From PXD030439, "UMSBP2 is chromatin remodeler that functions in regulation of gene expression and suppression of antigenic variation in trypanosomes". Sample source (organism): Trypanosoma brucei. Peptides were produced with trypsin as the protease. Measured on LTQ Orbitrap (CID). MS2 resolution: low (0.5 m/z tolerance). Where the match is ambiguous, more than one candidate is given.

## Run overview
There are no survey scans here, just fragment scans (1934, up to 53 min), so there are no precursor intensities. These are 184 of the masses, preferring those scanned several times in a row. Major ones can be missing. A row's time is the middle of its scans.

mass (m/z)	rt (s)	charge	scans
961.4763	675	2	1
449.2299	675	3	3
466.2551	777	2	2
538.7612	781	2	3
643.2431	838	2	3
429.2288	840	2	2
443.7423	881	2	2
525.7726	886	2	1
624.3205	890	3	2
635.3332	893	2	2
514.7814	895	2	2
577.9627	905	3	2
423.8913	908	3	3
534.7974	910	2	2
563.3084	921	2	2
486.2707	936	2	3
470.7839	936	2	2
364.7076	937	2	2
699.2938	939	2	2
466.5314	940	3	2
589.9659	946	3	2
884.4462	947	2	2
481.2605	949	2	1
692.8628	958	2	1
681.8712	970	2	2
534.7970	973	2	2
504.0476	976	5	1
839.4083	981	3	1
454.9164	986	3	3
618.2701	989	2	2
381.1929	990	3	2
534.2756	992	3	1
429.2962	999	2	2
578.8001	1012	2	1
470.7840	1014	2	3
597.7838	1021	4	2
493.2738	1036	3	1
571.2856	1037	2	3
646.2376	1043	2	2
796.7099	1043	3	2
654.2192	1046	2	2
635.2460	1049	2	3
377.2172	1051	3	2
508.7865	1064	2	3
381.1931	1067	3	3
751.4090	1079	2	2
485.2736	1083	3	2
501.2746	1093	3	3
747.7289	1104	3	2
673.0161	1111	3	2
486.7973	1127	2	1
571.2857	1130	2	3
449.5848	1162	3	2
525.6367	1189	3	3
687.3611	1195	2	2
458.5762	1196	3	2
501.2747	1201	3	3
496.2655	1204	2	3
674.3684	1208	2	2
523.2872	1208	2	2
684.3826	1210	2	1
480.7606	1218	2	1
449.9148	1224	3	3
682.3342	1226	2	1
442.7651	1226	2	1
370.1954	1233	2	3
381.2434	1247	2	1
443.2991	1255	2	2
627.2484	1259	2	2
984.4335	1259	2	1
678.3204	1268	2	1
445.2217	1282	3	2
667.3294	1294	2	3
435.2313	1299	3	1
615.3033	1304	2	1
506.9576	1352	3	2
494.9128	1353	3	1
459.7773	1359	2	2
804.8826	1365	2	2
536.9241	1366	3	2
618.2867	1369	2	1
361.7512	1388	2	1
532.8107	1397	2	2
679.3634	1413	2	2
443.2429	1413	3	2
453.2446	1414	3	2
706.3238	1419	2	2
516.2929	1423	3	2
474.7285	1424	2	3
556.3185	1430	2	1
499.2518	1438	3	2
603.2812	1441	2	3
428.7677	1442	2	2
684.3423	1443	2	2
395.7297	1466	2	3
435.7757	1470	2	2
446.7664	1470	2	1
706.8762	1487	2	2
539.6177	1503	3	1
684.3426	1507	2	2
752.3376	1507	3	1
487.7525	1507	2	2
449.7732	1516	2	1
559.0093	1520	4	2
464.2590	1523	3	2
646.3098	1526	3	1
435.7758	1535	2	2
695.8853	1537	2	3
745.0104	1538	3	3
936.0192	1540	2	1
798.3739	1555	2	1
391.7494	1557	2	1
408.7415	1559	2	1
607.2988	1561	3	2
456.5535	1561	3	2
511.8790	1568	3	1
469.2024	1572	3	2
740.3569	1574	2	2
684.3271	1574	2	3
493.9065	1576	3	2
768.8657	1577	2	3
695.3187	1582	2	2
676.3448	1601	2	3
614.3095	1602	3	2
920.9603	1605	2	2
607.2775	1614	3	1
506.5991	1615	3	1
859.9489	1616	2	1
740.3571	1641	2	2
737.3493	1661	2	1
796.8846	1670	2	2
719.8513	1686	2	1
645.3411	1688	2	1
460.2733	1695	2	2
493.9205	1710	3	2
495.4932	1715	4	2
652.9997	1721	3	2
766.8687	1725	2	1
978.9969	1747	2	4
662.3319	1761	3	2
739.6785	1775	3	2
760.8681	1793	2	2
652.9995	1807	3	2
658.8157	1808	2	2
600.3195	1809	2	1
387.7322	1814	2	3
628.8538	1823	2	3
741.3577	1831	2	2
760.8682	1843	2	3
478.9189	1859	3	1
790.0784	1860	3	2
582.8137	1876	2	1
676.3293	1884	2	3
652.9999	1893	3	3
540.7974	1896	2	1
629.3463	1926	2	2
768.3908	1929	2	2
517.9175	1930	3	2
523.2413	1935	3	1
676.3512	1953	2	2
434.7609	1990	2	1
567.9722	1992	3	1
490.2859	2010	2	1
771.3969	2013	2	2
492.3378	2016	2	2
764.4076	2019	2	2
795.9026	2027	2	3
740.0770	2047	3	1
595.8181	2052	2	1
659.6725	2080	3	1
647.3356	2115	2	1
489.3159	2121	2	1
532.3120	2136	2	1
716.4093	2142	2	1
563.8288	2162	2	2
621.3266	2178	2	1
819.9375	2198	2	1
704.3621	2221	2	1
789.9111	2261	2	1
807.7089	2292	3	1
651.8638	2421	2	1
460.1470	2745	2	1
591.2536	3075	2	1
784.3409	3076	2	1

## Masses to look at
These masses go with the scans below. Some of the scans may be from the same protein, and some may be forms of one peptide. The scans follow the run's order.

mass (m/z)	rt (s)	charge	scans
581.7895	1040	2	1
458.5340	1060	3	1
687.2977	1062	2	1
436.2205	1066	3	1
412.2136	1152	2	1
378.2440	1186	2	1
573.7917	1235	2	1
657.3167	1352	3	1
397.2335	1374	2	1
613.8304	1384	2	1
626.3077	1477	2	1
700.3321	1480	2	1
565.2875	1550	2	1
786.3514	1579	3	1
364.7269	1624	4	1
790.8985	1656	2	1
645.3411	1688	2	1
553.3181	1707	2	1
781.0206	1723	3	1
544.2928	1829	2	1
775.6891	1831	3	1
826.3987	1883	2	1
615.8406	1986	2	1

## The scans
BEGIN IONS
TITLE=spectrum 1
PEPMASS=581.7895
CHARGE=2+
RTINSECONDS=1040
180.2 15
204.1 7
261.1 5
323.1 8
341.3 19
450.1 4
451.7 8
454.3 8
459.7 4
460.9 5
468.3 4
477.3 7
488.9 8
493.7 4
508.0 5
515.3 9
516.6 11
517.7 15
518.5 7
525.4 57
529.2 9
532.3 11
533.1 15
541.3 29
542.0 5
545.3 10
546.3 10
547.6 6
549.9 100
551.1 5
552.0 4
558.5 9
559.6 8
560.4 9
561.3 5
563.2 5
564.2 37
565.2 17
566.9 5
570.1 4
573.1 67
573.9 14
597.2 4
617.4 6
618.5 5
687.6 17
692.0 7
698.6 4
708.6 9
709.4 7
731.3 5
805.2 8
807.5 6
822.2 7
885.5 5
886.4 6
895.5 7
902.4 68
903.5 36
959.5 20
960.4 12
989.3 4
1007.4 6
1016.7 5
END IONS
Matched peaks: 204.1: y2+, 261.1: b2+, 341.3: y3+, 454.3: y4+, 525.4: y9++, 529.2: b5-NH3+, 546.3: b5+, 573.1: precursor-H2O++, 617.4: y5+, 731.3: y6+, 805.2: b7-NH3+, 822.2: b7+, 885.5: y8-NH3+, 902.4: y8+, 903.5: y8+ isotope, 959.5: b8+, 960.4: b8+ isotope, 1016.7: b9+
Putative peptide: IM[+15.9949]GNNYIHGK - very high
Protein: Elongation factor 2 (Tb10.70.2650, Q38BE4)

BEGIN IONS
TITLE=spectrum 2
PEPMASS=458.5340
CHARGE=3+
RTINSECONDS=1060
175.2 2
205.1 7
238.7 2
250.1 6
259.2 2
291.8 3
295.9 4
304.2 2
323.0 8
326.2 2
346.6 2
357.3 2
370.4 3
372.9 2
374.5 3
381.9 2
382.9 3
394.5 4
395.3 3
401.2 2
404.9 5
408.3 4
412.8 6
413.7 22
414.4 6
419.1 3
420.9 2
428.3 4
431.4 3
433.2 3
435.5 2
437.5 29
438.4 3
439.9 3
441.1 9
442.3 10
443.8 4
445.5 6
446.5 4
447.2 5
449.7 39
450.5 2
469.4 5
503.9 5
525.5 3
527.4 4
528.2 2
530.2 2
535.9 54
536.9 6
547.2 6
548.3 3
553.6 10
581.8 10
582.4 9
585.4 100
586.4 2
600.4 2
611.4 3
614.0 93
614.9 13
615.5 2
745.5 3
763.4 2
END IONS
Matched peaks: 175.2: y1+, 205.1: b2+, 413.7: y6++, 419.1: b4+, 535.9: y8++ or b9++, 585.4: y9++, 611.4: y4+, 614.0: y10++, 763.4: b7+
Putative peptide: FGVDESKM[+15.9949]C[+57.0215]ER - very high
Protein: Elongation factor 2 (Tb10.70.2650, Q38BE4)

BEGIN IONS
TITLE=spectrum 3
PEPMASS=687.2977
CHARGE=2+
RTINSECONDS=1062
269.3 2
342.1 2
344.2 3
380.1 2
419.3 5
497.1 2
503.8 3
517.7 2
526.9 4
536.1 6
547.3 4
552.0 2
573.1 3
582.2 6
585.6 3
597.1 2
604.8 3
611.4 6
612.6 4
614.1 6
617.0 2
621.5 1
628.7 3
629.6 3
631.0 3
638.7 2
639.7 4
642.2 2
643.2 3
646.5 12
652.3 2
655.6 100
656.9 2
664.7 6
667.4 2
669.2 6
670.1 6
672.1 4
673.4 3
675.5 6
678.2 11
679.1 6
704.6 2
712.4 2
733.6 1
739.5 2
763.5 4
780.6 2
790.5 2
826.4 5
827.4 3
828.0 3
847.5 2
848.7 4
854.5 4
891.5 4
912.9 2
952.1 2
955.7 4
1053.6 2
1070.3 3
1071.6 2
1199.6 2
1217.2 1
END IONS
The same neutral mass as scan 2, in a different charge state and at about the same time. Recurring here: scan 2's b4+, b7+ and y4+.
Matched peaks: 419.3: b4+, 611.4: y4+, 678.2: precursor-H2O++, 739.5: y5+, 763.5: b7+, 826.4: y6+, 827.4: y6+ isotope, 1199.6: b10+
Putative peptide: FGVDESKM[+15.9949]C[+57.0215]ER - very high
Protein: Elongation factor 2 (Tb10.70.2650, Q38BE4)

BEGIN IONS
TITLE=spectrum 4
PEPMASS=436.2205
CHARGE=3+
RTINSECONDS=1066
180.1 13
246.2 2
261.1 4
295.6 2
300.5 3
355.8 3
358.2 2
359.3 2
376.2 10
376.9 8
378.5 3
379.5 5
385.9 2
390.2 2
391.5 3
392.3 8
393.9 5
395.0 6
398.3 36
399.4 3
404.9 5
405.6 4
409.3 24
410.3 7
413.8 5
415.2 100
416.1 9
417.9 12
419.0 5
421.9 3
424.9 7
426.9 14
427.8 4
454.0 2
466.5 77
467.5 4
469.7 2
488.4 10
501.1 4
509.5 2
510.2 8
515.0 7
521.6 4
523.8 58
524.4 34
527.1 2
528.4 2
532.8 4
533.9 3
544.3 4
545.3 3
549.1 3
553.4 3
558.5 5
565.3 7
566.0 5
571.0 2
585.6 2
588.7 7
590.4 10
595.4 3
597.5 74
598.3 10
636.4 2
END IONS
Matched peaks: 180.1: y3++, 246.2: y2+, 261.1: b2+, 359.3: y3+, 376.2: b3+, 466.5: y8++, 488.4: y4+, 523.8: y9++, 597.5: y10++
Putative peptide: IM[+15.9949]DTRADEIAR - very high
Protein: Elongation factor 2 (Tb10.70.2650, Q38BE4)

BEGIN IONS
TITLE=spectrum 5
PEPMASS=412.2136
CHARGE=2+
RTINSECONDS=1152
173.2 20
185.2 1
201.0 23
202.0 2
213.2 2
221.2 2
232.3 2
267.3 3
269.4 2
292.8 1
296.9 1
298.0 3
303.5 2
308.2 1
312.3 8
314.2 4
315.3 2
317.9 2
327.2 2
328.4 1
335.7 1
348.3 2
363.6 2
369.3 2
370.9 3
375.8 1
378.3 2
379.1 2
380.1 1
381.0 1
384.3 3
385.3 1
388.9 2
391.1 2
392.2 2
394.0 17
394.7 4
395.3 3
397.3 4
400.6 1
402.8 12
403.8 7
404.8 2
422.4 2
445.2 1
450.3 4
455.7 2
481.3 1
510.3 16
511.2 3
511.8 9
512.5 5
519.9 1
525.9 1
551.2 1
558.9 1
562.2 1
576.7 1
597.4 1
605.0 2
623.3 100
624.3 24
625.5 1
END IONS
Matched peaks: 173.2: a2+, 201.0: b2+, 312.3: y5++, 314.2: b3+, 379.1: y3+, 510.3: y4+, 511.2: y4+ isotope, 623.3: y5+, 624.3: y5+ isotope
Putative peptide: TVLMM[+15.9949]GR - high or TVLM[+15.9949]MGR - very low
The peaks do not settle the modification site.
Protein: Elongation factor 2 (Tb10.70.2650, Q38BE4)

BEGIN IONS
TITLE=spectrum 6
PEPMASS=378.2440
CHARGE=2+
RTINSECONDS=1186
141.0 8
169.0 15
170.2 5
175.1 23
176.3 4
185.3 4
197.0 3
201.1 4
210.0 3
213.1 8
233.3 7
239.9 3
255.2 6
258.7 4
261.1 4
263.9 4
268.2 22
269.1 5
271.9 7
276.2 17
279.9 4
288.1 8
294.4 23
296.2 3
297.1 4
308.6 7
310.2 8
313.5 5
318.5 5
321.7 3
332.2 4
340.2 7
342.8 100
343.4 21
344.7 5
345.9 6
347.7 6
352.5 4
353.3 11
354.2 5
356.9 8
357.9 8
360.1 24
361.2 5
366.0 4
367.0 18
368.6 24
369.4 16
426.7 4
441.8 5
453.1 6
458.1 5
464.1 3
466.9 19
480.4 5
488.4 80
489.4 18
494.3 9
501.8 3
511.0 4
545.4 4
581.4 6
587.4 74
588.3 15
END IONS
Matched peaks: 169.0: b2+, 175.1: y1+, 268.2: b3+, 276.2: y2+, 294.4: y5++, 342.8: y6++, 353.3: a4+, 369.4: precursor-H2O++, 480.4: b5+, 488.4: y4+, 489.4: y4+ isotope, 581.4: b6+, 587.4: y5+, 588.3: y5+ isotope
Putative peptide: APVLVTR - high
Protein: Trans-sialidase, putative (30J2.90, Q585U3)

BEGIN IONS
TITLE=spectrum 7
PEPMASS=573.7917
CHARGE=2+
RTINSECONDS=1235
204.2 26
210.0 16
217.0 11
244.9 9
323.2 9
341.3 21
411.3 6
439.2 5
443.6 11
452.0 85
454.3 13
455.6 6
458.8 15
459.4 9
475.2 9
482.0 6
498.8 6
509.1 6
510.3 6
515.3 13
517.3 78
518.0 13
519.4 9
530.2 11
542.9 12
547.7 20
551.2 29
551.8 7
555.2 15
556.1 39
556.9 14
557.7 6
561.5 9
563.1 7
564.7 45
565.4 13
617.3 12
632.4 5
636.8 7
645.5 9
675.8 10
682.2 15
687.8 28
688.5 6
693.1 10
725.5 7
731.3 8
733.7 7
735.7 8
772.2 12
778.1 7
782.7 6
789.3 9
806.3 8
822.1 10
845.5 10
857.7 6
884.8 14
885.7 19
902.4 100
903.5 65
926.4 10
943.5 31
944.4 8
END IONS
Relative to scan 1, the neutral mass is about 16.00 Da lighter. Recurring here: scan 1's y2+, y3+, y4+, y5+ and y8+. Shifted by that mass, divided by the ion's charge: scan 1's b5+ to 530.2, b8+ to 943.5, y9++ to 517.3.
Matched peaks: 204.2: y2+, 323.2: y3-H2O+, 341.3: y3+, 452.0: y8++, 454.3: y4+, 517.3: y9++, 530.2: b5+, 564.7: precursor-H2O++, 617.3: y5+, 789.3: b7-NH3+, 845.5: y7+, 902.4: y8+, 903.5: y8+ isotope, 926.4: b8-NH3+, 943.5: b8+, 944.4: b8+ isotope
Putative peptide: IMGNNYIHGK - very high
Protein: Elongation factor 2 (Tb10.70.2650, Q38BE4)

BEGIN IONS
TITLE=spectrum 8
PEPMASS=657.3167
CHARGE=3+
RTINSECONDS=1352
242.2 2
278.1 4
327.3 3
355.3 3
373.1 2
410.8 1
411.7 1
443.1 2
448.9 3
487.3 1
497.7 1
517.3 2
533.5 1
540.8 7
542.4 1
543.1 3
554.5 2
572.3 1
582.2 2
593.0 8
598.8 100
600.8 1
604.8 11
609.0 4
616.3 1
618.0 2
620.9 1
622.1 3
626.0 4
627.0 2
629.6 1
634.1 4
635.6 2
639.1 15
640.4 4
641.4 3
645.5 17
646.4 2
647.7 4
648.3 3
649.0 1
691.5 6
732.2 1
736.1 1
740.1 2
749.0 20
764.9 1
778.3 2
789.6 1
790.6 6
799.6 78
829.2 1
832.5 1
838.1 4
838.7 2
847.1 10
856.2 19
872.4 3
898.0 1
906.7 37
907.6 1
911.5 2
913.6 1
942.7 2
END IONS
Matched peaks: 278.1: y2+, 540.8: y9++, 598.8: y16-H2O+++, 604.8: y16+++, 634.1: y11++, 645.5: y5-NH3+ or b13-H2O++, 691.5: y12++, 749.0: y13++, 799.6: y14++, 847.1: b16++ or y15-H2O++, 856.2: y15++, 872.4: b9-H2O+, 906.7: y16++
Putative peptide: SATITDDGESPHPLRDMK - very high
Protein: Elongation factor 2 (Tb10.70.2650, Q38BE4)

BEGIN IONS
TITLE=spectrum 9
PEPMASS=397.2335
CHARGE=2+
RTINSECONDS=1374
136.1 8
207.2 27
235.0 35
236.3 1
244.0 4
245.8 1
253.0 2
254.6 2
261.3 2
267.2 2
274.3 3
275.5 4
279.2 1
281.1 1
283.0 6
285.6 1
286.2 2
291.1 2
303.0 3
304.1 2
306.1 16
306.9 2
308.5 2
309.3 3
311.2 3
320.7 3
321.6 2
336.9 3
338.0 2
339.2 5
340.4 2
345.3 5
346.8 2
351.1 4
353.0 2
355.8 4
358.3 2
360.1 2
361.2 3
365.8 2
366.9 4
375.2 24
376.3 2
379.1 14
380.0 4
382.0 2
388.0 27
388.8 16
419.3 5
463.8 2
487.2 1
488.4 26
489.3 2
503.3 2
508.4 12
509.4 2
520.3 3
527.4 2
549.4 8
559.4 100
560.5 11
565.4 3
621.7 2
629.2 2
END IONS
Matched peaks: 136.1: imm Y, 207.2: a2+, 235.0: b2+, 274.3: y2+, 306.1: b3+, 375.2: y3+, 376.3: y3+ isotope, 388.0: precursor-H2O++, 419.3: b4+, 488.4: y4+, 489.3: y4+ isotope, 520.3: b5+, 559.4: y5+, 560.5: y5+ isotope
Putative peptide: AYAITVR - high
Protein: Trans-sialidase, putative (30J2.90, Q585U3)

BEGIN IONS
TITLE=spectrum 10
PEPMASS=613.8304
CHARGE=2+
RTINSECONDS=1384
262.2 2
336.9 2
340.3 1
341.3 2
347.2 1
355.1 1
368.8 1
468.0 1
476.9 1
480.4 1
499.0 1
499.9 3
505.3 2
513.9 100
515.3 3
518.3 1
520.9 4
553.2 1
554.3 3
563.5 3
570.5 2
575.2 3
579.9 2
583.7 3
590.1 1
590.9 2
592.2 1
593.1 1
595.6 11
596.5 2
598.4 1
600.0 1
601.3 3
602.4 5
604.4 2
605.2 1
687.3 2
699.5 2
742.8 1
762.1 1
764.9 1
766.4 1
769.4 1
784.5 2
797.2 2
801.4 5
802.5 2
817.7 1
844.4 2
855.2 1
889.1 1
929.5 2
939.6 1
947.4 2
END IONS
Matched peaks: 262.2: y2+, 513.9: y10++, 687.3: y6+, 801.4: y7+, 802.5: y7+ isotope
Putative peptide: EAPGANAQLLSR - very high
Protein: 3-hydroxy-3-methylglutaryl coenzyme A reductase (Tb06.26G9.610, Q587C0)

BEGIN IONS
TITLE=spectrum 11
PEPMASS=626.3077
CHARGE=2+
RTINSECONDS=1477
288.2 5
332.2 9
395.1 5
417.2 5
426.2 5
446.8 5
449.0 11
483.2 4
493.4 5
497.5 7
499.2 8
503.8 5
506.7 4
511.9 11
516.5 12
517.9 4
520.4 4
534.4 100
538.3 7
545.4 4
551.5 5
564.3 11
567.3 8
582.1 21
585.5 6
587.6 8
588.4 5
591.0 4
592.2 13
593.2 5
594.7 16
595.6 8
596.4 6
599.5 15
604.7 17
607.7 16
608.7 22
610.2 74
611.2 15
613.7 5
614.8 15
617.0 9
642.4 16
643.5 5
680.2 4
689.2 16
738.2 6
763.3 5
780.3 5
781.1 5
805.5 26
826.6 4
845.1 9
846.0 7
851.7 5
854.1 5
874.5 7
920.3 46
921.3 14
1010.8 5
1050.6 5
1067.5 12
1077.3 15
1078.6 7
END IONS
Matched peaks: 288.2: y2+, 332.2: b3+, 534.4: y8++, 545.4: y4+, 610.2: b5+, 611.2: b5+ isotope, 642.4: y5+, 643.5: y5+ isotope, 805.5: y6+, 920.3: y7+, 921.3: y7+ isotope, 1067.5: y8+
Putative peptide: ALM[+15.9949]DYPEQIR - very high
Protein: Elongation factor 2 (Tb10.70.2650, Q38BE4)

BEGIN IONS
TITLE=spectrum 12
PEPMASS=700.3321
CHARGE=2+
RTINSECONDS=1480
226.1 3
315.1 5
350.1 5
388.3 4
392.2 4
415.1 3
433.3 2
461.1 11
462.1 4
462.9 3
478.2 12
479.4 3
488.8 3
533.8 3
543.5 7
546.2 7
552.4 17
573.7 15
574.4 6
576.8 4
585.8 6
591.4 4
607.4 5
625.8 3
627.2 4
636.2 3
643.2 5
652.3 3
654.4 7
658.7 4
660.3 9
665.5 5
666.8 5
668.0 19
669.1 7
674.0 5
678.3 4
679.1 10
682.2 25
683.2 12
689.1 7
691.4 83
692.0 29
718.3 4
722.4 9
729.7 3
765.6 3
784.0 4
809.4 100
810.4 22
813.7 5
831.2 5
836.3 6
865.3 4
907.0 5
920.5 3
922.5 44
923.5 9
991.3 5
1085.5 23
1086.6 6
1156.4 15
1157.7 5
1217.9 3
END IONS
Matched peaks: 226.1: b2-H2O+, 315.1: b3+, 392.2: y4+, 461.1: b4-NH3+, 462.1: b4-NH3+ isotope, 478.2: b4+, 479.4: b4+ isotope, 552.4: y5+, 574.4: b5-NH3+, 591.4: b5+, 660.3: b6-H2O+, 678.3: b6+, 691.4: precursor-H2O++, 718.3: b7-NH3+, 722.4: y7+, 809.4: y8+, 810.4: y8+ isotope, 922.5: y9+, 923.5: y9+ isotope, 1085.5: y10+, 1086.6: y10+ isotope, 1156.4: y11+
Putative peptide: QDAYISGIC[+57.0215]SSAK - very high
Protein: Trans-sialidase, putative (30J2.90, Q585U3)

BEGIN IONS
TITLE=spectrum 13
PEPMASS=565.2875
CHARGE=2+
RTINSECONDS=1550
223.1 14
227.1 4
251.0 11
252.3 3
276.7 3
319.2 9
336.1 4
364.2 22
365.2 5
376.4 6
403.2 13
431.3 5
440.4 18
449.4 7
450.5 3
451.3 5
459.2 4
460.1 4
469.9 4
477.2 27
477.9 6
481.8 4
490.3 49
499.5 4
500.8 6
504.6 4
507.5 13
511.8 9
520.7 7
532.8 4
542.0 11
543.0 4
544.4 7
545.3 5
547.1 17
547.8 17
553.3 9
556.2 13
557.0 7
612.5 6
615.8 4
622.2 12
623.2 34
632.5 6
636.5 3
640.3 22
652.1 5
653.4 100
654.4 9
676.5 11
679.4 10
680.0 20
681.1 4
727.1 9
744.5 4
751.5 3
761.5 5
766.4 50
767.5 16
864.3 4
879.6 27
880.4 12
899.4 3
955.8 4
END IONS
Matched peaks: 223.1: a2+, 251.0: b2+, 336.1: a3+, 364.2: b3+, 365.2: b3+ isotope, 403.2: y3+, 440.4: y7++, 459.2: b4-H2O+, 477.2: b4+, 490.3: y4+, 556.2: precursor-H2O++, 640.3: b5+, 653.4: y5+, 654.4: y5+ isotope, 727.1: b6+, 766.4: y6+, 767.5: y6+ isotope, 879.6: y7+, 880.4: y7+ isotope
Putative peptide: SYLLYSNNR - very high
Protein: Trans-sialidase, putative (30J2.90, Q585U3)

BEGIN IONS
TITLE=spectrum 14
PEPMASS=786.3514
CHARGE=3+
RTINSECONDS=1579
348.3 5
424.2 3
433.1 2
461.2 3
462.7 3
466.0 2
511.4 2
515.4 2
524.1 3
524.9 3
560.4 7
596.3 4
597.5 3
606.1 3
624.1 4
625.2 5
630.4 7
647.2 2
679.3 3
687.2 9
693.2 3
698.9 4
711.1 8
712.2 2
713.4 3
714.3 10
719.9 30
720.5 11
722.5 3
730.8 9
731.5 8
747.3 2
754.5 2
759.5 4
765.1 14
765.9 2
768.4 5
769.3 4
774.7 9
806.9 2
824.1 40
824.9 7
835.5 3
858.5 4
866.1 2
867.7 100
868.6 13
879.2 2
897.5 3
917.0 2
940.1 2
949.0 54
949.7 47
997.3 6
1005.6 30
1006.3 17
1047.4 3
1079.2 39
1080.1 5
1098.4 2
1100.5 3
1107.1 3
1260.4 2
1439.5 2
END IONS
Matched peaks: 348.3: b3+, 461.2: b4+, 630.4: y10++, 687.2: y11++, 711.1: b6+ or b13-H2O++, 719.9: y18+++, 720.5: b13++, 730.8: y12++, 768.4: b7+, 824.1: y14++, 867.7: y15++, 897.5: b8+, 949.0: y16++, 1005.6: y17++, 1079.2: y18++, 1098.4: b10+, 1439.5: b13+
Putative peptide: AEM[+15.9949]LYSGESNPDEKYYM[+15.9949]GIK - very high
Protein: Elongation factor 2 (Tb10.70.2650, Q38BE4)

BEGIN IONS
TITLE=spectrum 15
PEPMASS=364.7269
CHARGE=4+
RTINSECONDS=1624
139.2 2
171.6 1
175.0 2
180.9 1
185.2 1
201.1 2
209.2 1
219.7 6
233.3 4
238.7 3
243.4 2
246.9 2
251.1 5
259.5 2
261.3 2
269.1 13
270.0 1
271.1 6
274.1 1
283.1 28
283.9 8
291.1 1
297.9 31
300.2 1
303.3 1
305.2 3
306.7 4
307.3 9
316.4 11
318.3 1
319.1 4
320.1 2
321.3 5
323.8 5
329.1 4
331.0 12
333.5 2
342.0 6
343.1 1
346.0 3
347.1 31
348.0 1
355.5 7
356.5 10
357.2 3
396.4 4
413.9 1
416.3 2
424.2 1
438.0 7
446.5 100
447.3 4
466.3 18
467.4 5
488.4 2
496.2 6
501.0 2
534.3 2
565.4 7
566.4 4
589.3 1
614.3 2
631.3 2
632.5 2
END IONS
Matched peaks: 283.1: b5++, 297.9: y7+++, 316.4: y5++, 331.0: y8+++, 356.5: b6++ or b9+++, 446.5: y7++, 466.3: b4+, 467.4: b4+ isotope, 565.4: b5+, 614.3: y5-NH3+, 631.3: y5+
Putative peptide: IRPVVFINKVDR - very high
Protein: Elongation factor 2 (Tb10.70.2650, Q38BE4)

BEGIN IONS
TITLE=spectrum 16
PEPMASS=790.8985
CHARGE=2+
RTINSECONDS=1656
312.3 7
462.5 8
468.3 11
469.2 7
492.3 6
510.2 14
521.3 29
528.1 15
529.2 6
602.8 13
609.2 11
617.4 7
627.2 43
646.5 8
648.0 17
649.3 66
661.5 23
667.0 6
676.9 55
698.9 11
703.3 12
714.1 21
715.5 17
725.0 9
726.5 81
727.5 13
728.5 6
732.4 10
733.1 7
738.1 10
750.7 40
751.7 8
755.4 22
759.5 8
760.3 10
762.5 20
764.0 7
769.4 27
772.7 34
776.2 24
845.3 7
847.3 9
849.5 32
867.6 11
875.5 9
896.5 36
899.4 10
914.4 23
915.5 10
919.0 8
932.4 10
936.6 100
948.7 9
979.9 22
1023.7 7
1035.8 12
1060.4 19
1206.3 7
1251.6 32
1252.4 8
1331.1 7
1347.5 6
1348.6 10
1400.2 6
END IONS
Matched peaks: 312.3: b3-H2O+, 521.3: y4+, 528.1: b5-H2O+, 529.2: b5-H2O+ isotope, 627.2: b6-H2O+, 649.3: y5+, 667.0: y12-H2O++, 726.5: y13++, 732.4: b7+, 762.5: y6+, 849.5: y7+, 914.4: b9-H2O+, 915.5: b9-H2O+ isotope, 932.4: b9+, 936.6: y8+, 1060.4: b10+, 1251.6: y11+, 1252.4: y11+ isotope, 1347.5: b12+
Putative peptide: ETVTDVSSIQC[+71.0371]LSK - moderate
Protein: Elongation factor 2 (Tb10.70.2650, Q38BE4), if the peptide is right

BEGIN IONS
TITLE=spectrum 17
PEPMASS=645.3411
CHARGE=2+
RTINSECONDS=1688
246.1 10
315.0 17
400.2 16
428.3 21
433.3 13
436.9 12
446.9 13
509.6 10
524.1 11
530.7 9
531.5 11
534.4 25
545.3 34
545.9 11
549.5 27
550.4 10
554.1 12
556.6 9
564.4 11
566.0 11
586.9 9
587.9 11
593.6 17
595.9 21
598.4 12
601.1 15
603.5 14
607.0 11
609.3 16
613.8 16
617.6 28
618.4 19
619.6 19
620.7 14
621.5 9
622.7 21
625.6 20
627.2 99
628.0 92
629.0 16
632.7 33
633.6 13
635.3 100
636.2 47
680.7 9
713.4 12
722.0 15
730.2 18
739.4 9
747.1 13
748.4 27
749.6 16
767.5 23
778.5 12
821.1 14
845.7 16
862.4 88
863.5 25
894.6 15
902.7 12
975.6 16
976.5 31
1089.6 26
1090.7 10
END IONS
Matched peaks: 400.2: a4+, 428.3: b4+, 433.3: y3+, 545.3: y9++, 635.3: y5+, 739.4: b7-NH3+, 748.4: y6+, 862.4: y7+, 863.5: y7+ isotope, 975.6: y8+, 1089.6: y9+, 1090.7: y9+ isotope
Putative peptide: SLNINLTTEER - very high
Protein: Elongation factor 2 (Tb10.70.2650, Q38BE4)

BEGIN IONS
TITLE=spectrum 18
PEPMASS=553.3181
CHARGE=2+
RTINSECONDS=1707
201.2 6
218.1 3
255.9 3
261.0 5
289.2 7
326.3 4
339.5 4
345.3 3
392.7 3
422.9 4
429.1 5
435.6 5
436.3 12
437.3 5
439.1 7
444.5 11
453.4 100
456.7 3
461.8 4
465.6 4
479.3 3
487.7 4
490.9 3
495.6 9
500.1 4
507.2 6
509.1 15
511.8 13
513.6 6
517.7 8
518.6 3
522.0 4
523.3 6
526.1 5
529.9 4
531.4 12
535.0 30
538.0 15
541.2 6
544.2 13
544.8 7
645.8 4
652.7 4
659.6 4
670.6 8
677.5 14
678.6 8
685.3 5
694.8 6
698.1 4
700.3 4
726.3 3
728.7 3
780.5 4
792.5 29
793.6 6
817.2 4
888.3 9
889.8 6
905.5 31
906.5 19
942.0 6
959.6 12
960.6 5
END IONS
Matched peaks: 289.2: y3+, 436.3: y4+, 437.3: y4+ isotope, 444.5: y8-H2O++, 453.4: y8++, 531.4: y5-H2O+, 544.2: precursor-H2O++, 670.6: b6+, 677.5: y6+, 678.6: y6+ isotope, 792.5: y7+, 793.6: y7+ isotope, 905.5: y8+, 906.5: y8+ isotope, 959.6: b9+, 960.6: b9+ isotope
Putative peptide: AEIDKLFAAK - very high
Protein: Trans-sialidase, putative (30J2.90, Q585U3)

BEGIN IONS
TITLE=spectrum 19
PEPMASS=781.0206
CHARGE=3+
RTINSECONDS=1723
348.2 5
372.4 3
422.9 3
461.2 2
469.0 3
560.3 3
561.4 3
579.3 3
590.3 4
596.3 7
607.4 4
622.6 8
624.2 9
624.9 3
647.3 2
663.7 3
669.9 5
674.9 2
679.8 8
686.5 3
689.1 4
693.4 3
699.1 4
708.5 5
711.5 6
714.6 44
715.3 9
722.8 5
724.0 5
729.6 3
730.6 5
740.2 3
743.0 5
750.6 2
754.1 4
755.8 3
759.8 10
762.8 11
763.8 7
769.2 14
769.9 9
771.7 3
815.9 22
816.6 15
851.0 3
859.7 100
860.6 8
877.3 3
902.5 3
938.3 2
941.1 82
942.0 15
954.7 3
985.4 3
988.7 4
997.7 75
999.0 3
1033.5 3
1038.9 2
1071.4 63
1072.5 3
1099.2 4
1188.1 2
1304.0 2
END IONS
Compared with scan 14, the neutral mass is about 15.99 Da lighter. Recurring here: that scan's b3+ and b4+. Shifted by that mass, divided by the ion's charge: that scan's y14++ to 815.9, y15++ to 859.7, y16++ to 941.1, y17++ to 997.7, y18++ to 1071.4.
Matched peaks: 348.2: b3+, 461.2: b4+, 624.2: b5+, 693.4: b6-H2O+, 714.6: y18+++, 815.9: y14++, 859.7: y15++, 902.5: y7+, 941.1: y16++, 997.7: y17++, 1071.4: y18++
Putative peptide: AEM[+15.9949]LYSGESNPDEKYYMGIK - high
Protein: Elongation factor 2 (Tb10.70.2650, Q38BE4)

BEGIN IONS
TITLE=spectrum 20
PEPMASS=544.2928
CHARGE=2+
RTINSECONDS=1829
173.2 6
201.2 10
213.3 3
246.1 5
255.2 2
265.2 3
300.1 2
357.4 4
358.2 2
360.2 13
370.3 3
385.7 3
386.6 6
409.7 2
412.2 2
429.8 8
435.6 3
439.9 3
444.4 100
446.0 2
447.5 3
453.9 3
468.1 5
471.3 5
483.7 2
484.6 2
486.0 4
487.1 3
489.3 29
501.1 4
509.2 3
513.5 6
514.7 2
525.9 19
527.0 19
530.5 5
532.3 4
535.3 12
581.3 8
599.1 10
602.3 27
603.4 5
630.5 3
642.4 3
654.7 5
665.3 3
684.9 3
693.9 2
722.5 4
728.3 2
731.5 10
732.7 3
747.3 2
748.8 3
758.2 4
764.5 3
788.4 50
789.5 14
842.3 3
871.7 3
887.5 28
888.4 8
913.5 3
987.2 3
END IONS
Matched peaks: 173.2: a2+, 201.2: b2+, 246.1: y2+, 360.2: y3+, 444.4: y8++, 471.3: y4-H2O+, 489.3: y4+, 535.3: precursor-H2O++, 581.3: b6-H2O+, 602.3: y5+, 603.4: y5+ isotope, 728.3: b7+, 731.5: y6+, 732.7: y6+ isotope, 788.4: y7+, 789.5: y7+ isotope, 887.5: y8+, 888.4: y8+ isotope, 913.5: b9+
Putative peptide: SLVGELENAR - very high
Protein: Trans-sialidase, putative (30J2.90, Q585U3)

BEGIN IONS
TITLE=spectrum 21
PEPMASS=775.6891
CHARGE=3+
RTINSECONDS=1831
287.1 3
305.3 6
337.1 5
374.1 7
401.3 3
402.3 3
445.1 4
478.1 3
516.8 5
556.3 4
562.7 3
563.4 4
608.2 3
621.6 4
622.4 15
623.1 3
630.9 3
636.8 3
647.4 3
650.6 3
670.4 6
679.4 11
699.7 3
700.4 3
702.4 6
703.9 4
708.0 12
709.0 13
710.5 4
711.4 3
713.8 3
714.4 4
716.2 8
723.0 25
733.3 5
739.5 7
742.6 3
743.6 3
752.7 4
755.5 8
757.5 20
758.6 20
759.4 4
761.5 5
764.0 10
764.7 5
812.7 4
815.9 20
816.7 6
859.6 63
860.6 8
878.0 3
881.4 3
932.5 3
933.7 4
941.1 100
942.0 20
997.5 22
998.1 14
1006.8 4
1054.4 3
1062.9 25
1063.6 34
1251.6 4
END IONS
Compared with scan 19, the neutral mass is about 15.99 Da lighter. Recurring here: that scan's y14++, y15++, y16++ and y17++. Shifted by that mass, divided by the ion's charge: scan 19's b4+ to 445.1, b5+ to 608.2, y18+++ to 709.0.
Matched peaks: 445.1: b4+, 608.2: b5+, 622.4: y10++, 679.4: y11++, 709.0: y18+++, 723.0: y12++, 757.5: y6-NH3+, 815.9: y14++, 859.6: y15++, 881.4: b8+, 941.1: y16++, 997.5: y17++, 1062.9: y18++
Putative peptide: AEMLYSGESNPDEKYYMGIK - high
Protein: Elongation factor 2 (Tb10.70.2650, Q38BE4)

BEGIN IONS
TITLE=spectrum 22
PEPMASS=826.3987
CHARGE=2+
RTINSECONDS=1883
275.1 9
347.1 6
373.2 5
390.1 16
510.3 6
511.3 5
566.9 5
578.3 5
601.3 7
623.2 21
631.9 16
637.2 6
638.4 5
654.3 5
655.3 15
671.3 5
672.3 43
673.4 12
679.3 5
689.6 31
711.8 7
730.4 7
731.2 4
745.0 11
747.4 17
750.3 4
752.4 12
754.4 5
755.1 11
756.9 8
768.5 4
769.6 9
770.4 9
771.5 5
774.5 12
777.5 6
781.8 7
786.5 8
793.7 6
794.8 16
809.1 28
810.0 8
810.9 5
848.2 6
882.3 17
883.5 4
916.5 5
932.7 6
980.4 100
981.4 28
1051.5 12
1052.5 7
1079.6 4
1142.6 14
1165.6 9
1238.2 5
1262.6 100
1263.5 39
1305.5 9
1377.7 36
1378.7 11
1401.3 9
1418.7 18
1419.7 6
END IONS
Matched peaks: 275.1: b2+, 347.1: y3+, 373.2: b3-NH3+, 390.1: b3+, 510.3: y4+, 601.3: b5+, 623.2: y5+, 631.9: y11++, 654.3: b6-H2O+, 655.3: b6-NH3+, 672.3: b6+, 673.4: b6+ isotope, 689.6: y12++, 752.4: y6-H2O+ or b7-NH3+, 769.6: y13++, 882.3: b8+, 980.4: y8+, 981.4: y8+ isotope, 1051.5: y9+, 1052.5: y9+ isotope, 1142.6: b10+, 1165.6: y10+, 1262.6: y11+, 1263.5: y11+ isotope, 1305.5: b11+, 1377.7: y12+, 1378.7: y12+ isotope, 1418.7: b12+, 1419.7: b12+ isotope
Putative peptide: NC[+57.0215]DPNAPLM[+15.9949]LYISK - very high
Protein: Elongation factor 2 (Tb10.70.2650, Q38BE4)

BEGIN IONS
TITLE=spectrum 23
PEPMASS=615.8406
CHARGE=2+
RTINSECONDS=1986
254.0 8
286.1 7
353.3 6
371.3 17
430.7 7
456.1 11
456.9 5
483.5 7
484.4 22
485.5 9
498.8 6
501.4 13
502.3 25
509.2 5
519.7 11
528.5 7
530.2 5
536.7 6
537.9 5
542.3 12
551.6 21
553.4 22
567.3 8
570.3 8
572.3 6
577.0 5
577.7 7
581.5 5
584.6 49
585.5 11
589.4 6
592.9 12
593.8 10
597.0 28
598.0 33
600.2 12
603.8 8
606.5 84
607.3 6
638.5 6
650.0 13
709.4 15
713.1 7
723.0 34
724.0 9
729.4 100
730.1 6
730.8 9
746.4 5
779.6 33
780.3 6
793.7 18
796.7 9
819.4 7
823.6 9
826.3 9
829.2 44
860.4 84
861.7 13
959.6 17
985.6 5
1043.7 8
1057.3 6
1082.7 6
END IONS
Matched peaks: 353.3: b4-H2O+, 371.3: b4+, 430.7: y7++, 484.4: b5-H2O+, 485.5: b5-H2O+ isotope, 502.3: b5+, 606.5: precursor-H2O++, 729.4: y6+, 860.4: y7+, 959.6: y8+
Putative peptide: GTLVMPVQMVR - very high
Protein: Trans-sialidase, putative (30J2.90, Q585U3)

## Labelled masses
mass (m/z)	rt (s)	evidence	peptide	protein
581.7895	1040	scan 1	IM[+15.9949]GNNYIHGK	Elongation factor 2 (Q38BE4)
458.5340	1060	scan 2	FGVDESKM[+15.9949]C[+57.0215]ER	Elongation factor 2 (Q38BE4)
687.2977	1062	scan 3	FGVDESKM[+15.9949]C[+57.0215]ER	Elongation factor 2 (Q38BE4)
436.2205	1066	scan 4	IM[+15.9949]DTRADEIAR	Elongation factor 2 (Q38BE4)
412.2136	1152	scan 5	TVLMM[+15.9949]GR (site uncertain)	Elongation factor 2 (Q38BE4)
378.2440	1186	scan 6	APVLVTR	30J2.90
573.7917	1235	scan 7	IMGNNYIHGK	Elongation factor 2 (Q38BE4)
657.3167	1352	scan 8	SATITDDGESPHPLRDMK	Elongation factor 2 (Q38BE4)
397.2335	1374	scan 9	AYAITVR	30J2.90
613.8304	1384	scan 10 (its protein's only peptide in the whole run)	EAPGANAQLLSR	Tb06.26G9.610 (rests on one peptide)
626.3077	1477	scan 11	ALM[+15.9949]DYPEQIR	Elongation factor 2 (Q38BE4)
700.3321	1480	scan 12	QDAYISGIC[+57.0215]SSAK	30J2.90
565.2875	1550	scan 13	SYLLYSNNR	30J2.90
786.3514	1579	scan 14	AEM[+15.9949]LYSGESNPDEKYYM[+15.9949]GIK	Elongation factor 2 (Q38BE4)
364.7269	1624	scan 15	IRPVVFINKVDR	Elongation factor 2 (Q38BE4)
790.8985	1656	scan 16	ETVTDVSSIQC[+71.0371]LSK (uncertain)	Elongation factor 2 (Q38BE4), if the peptide is right
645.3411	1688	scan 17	SLNINLTTEER	Elongation factor 2 (Q38BE4)
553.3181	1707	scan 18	AEIDKLFAAK	30J2.90
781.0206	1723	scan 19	AEM[+15.9949]LYSGESNPDEKYYMGIK	Elongation factor 2 (Q38BE4)
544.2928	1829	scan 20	SLVGELENAR	30J2.90
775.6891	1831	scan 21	AEMLYSGESNPDEKYYMGIK	Elongation factor 2 (Q38BE4)
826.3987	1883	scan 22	NC[+57.0215]DPNAPLM[+15.9949]LYISK	Elongation factor 2 (Q38BE4)
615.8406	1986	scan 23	GTLVMPVQMVR	30J2.90

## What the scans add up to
- Scans 1, 2, 3, 4, 5, 7, 8, 11, 14, 15, 17, 19, 21 and 22: 10 peptides of Elongation factor 2 (Tb10.70.2650, Q38BE4). These scans cover residues 11-20, 56-66, 149-160, 231-241, 300-310, 351-384, 413-422, 435-441 and 467-484 of its 846 residues. Scan 16 may belong here too.
- Scans 6, 9, 12, 13, 18, 20 and 23: 7 peptides of Trans-sialidase, putative (30J2.90, Q585U3). These scans cover residues 208-218, 370-378, 390-406, 415-427, 520-526 and 637-646 of its 702 residues.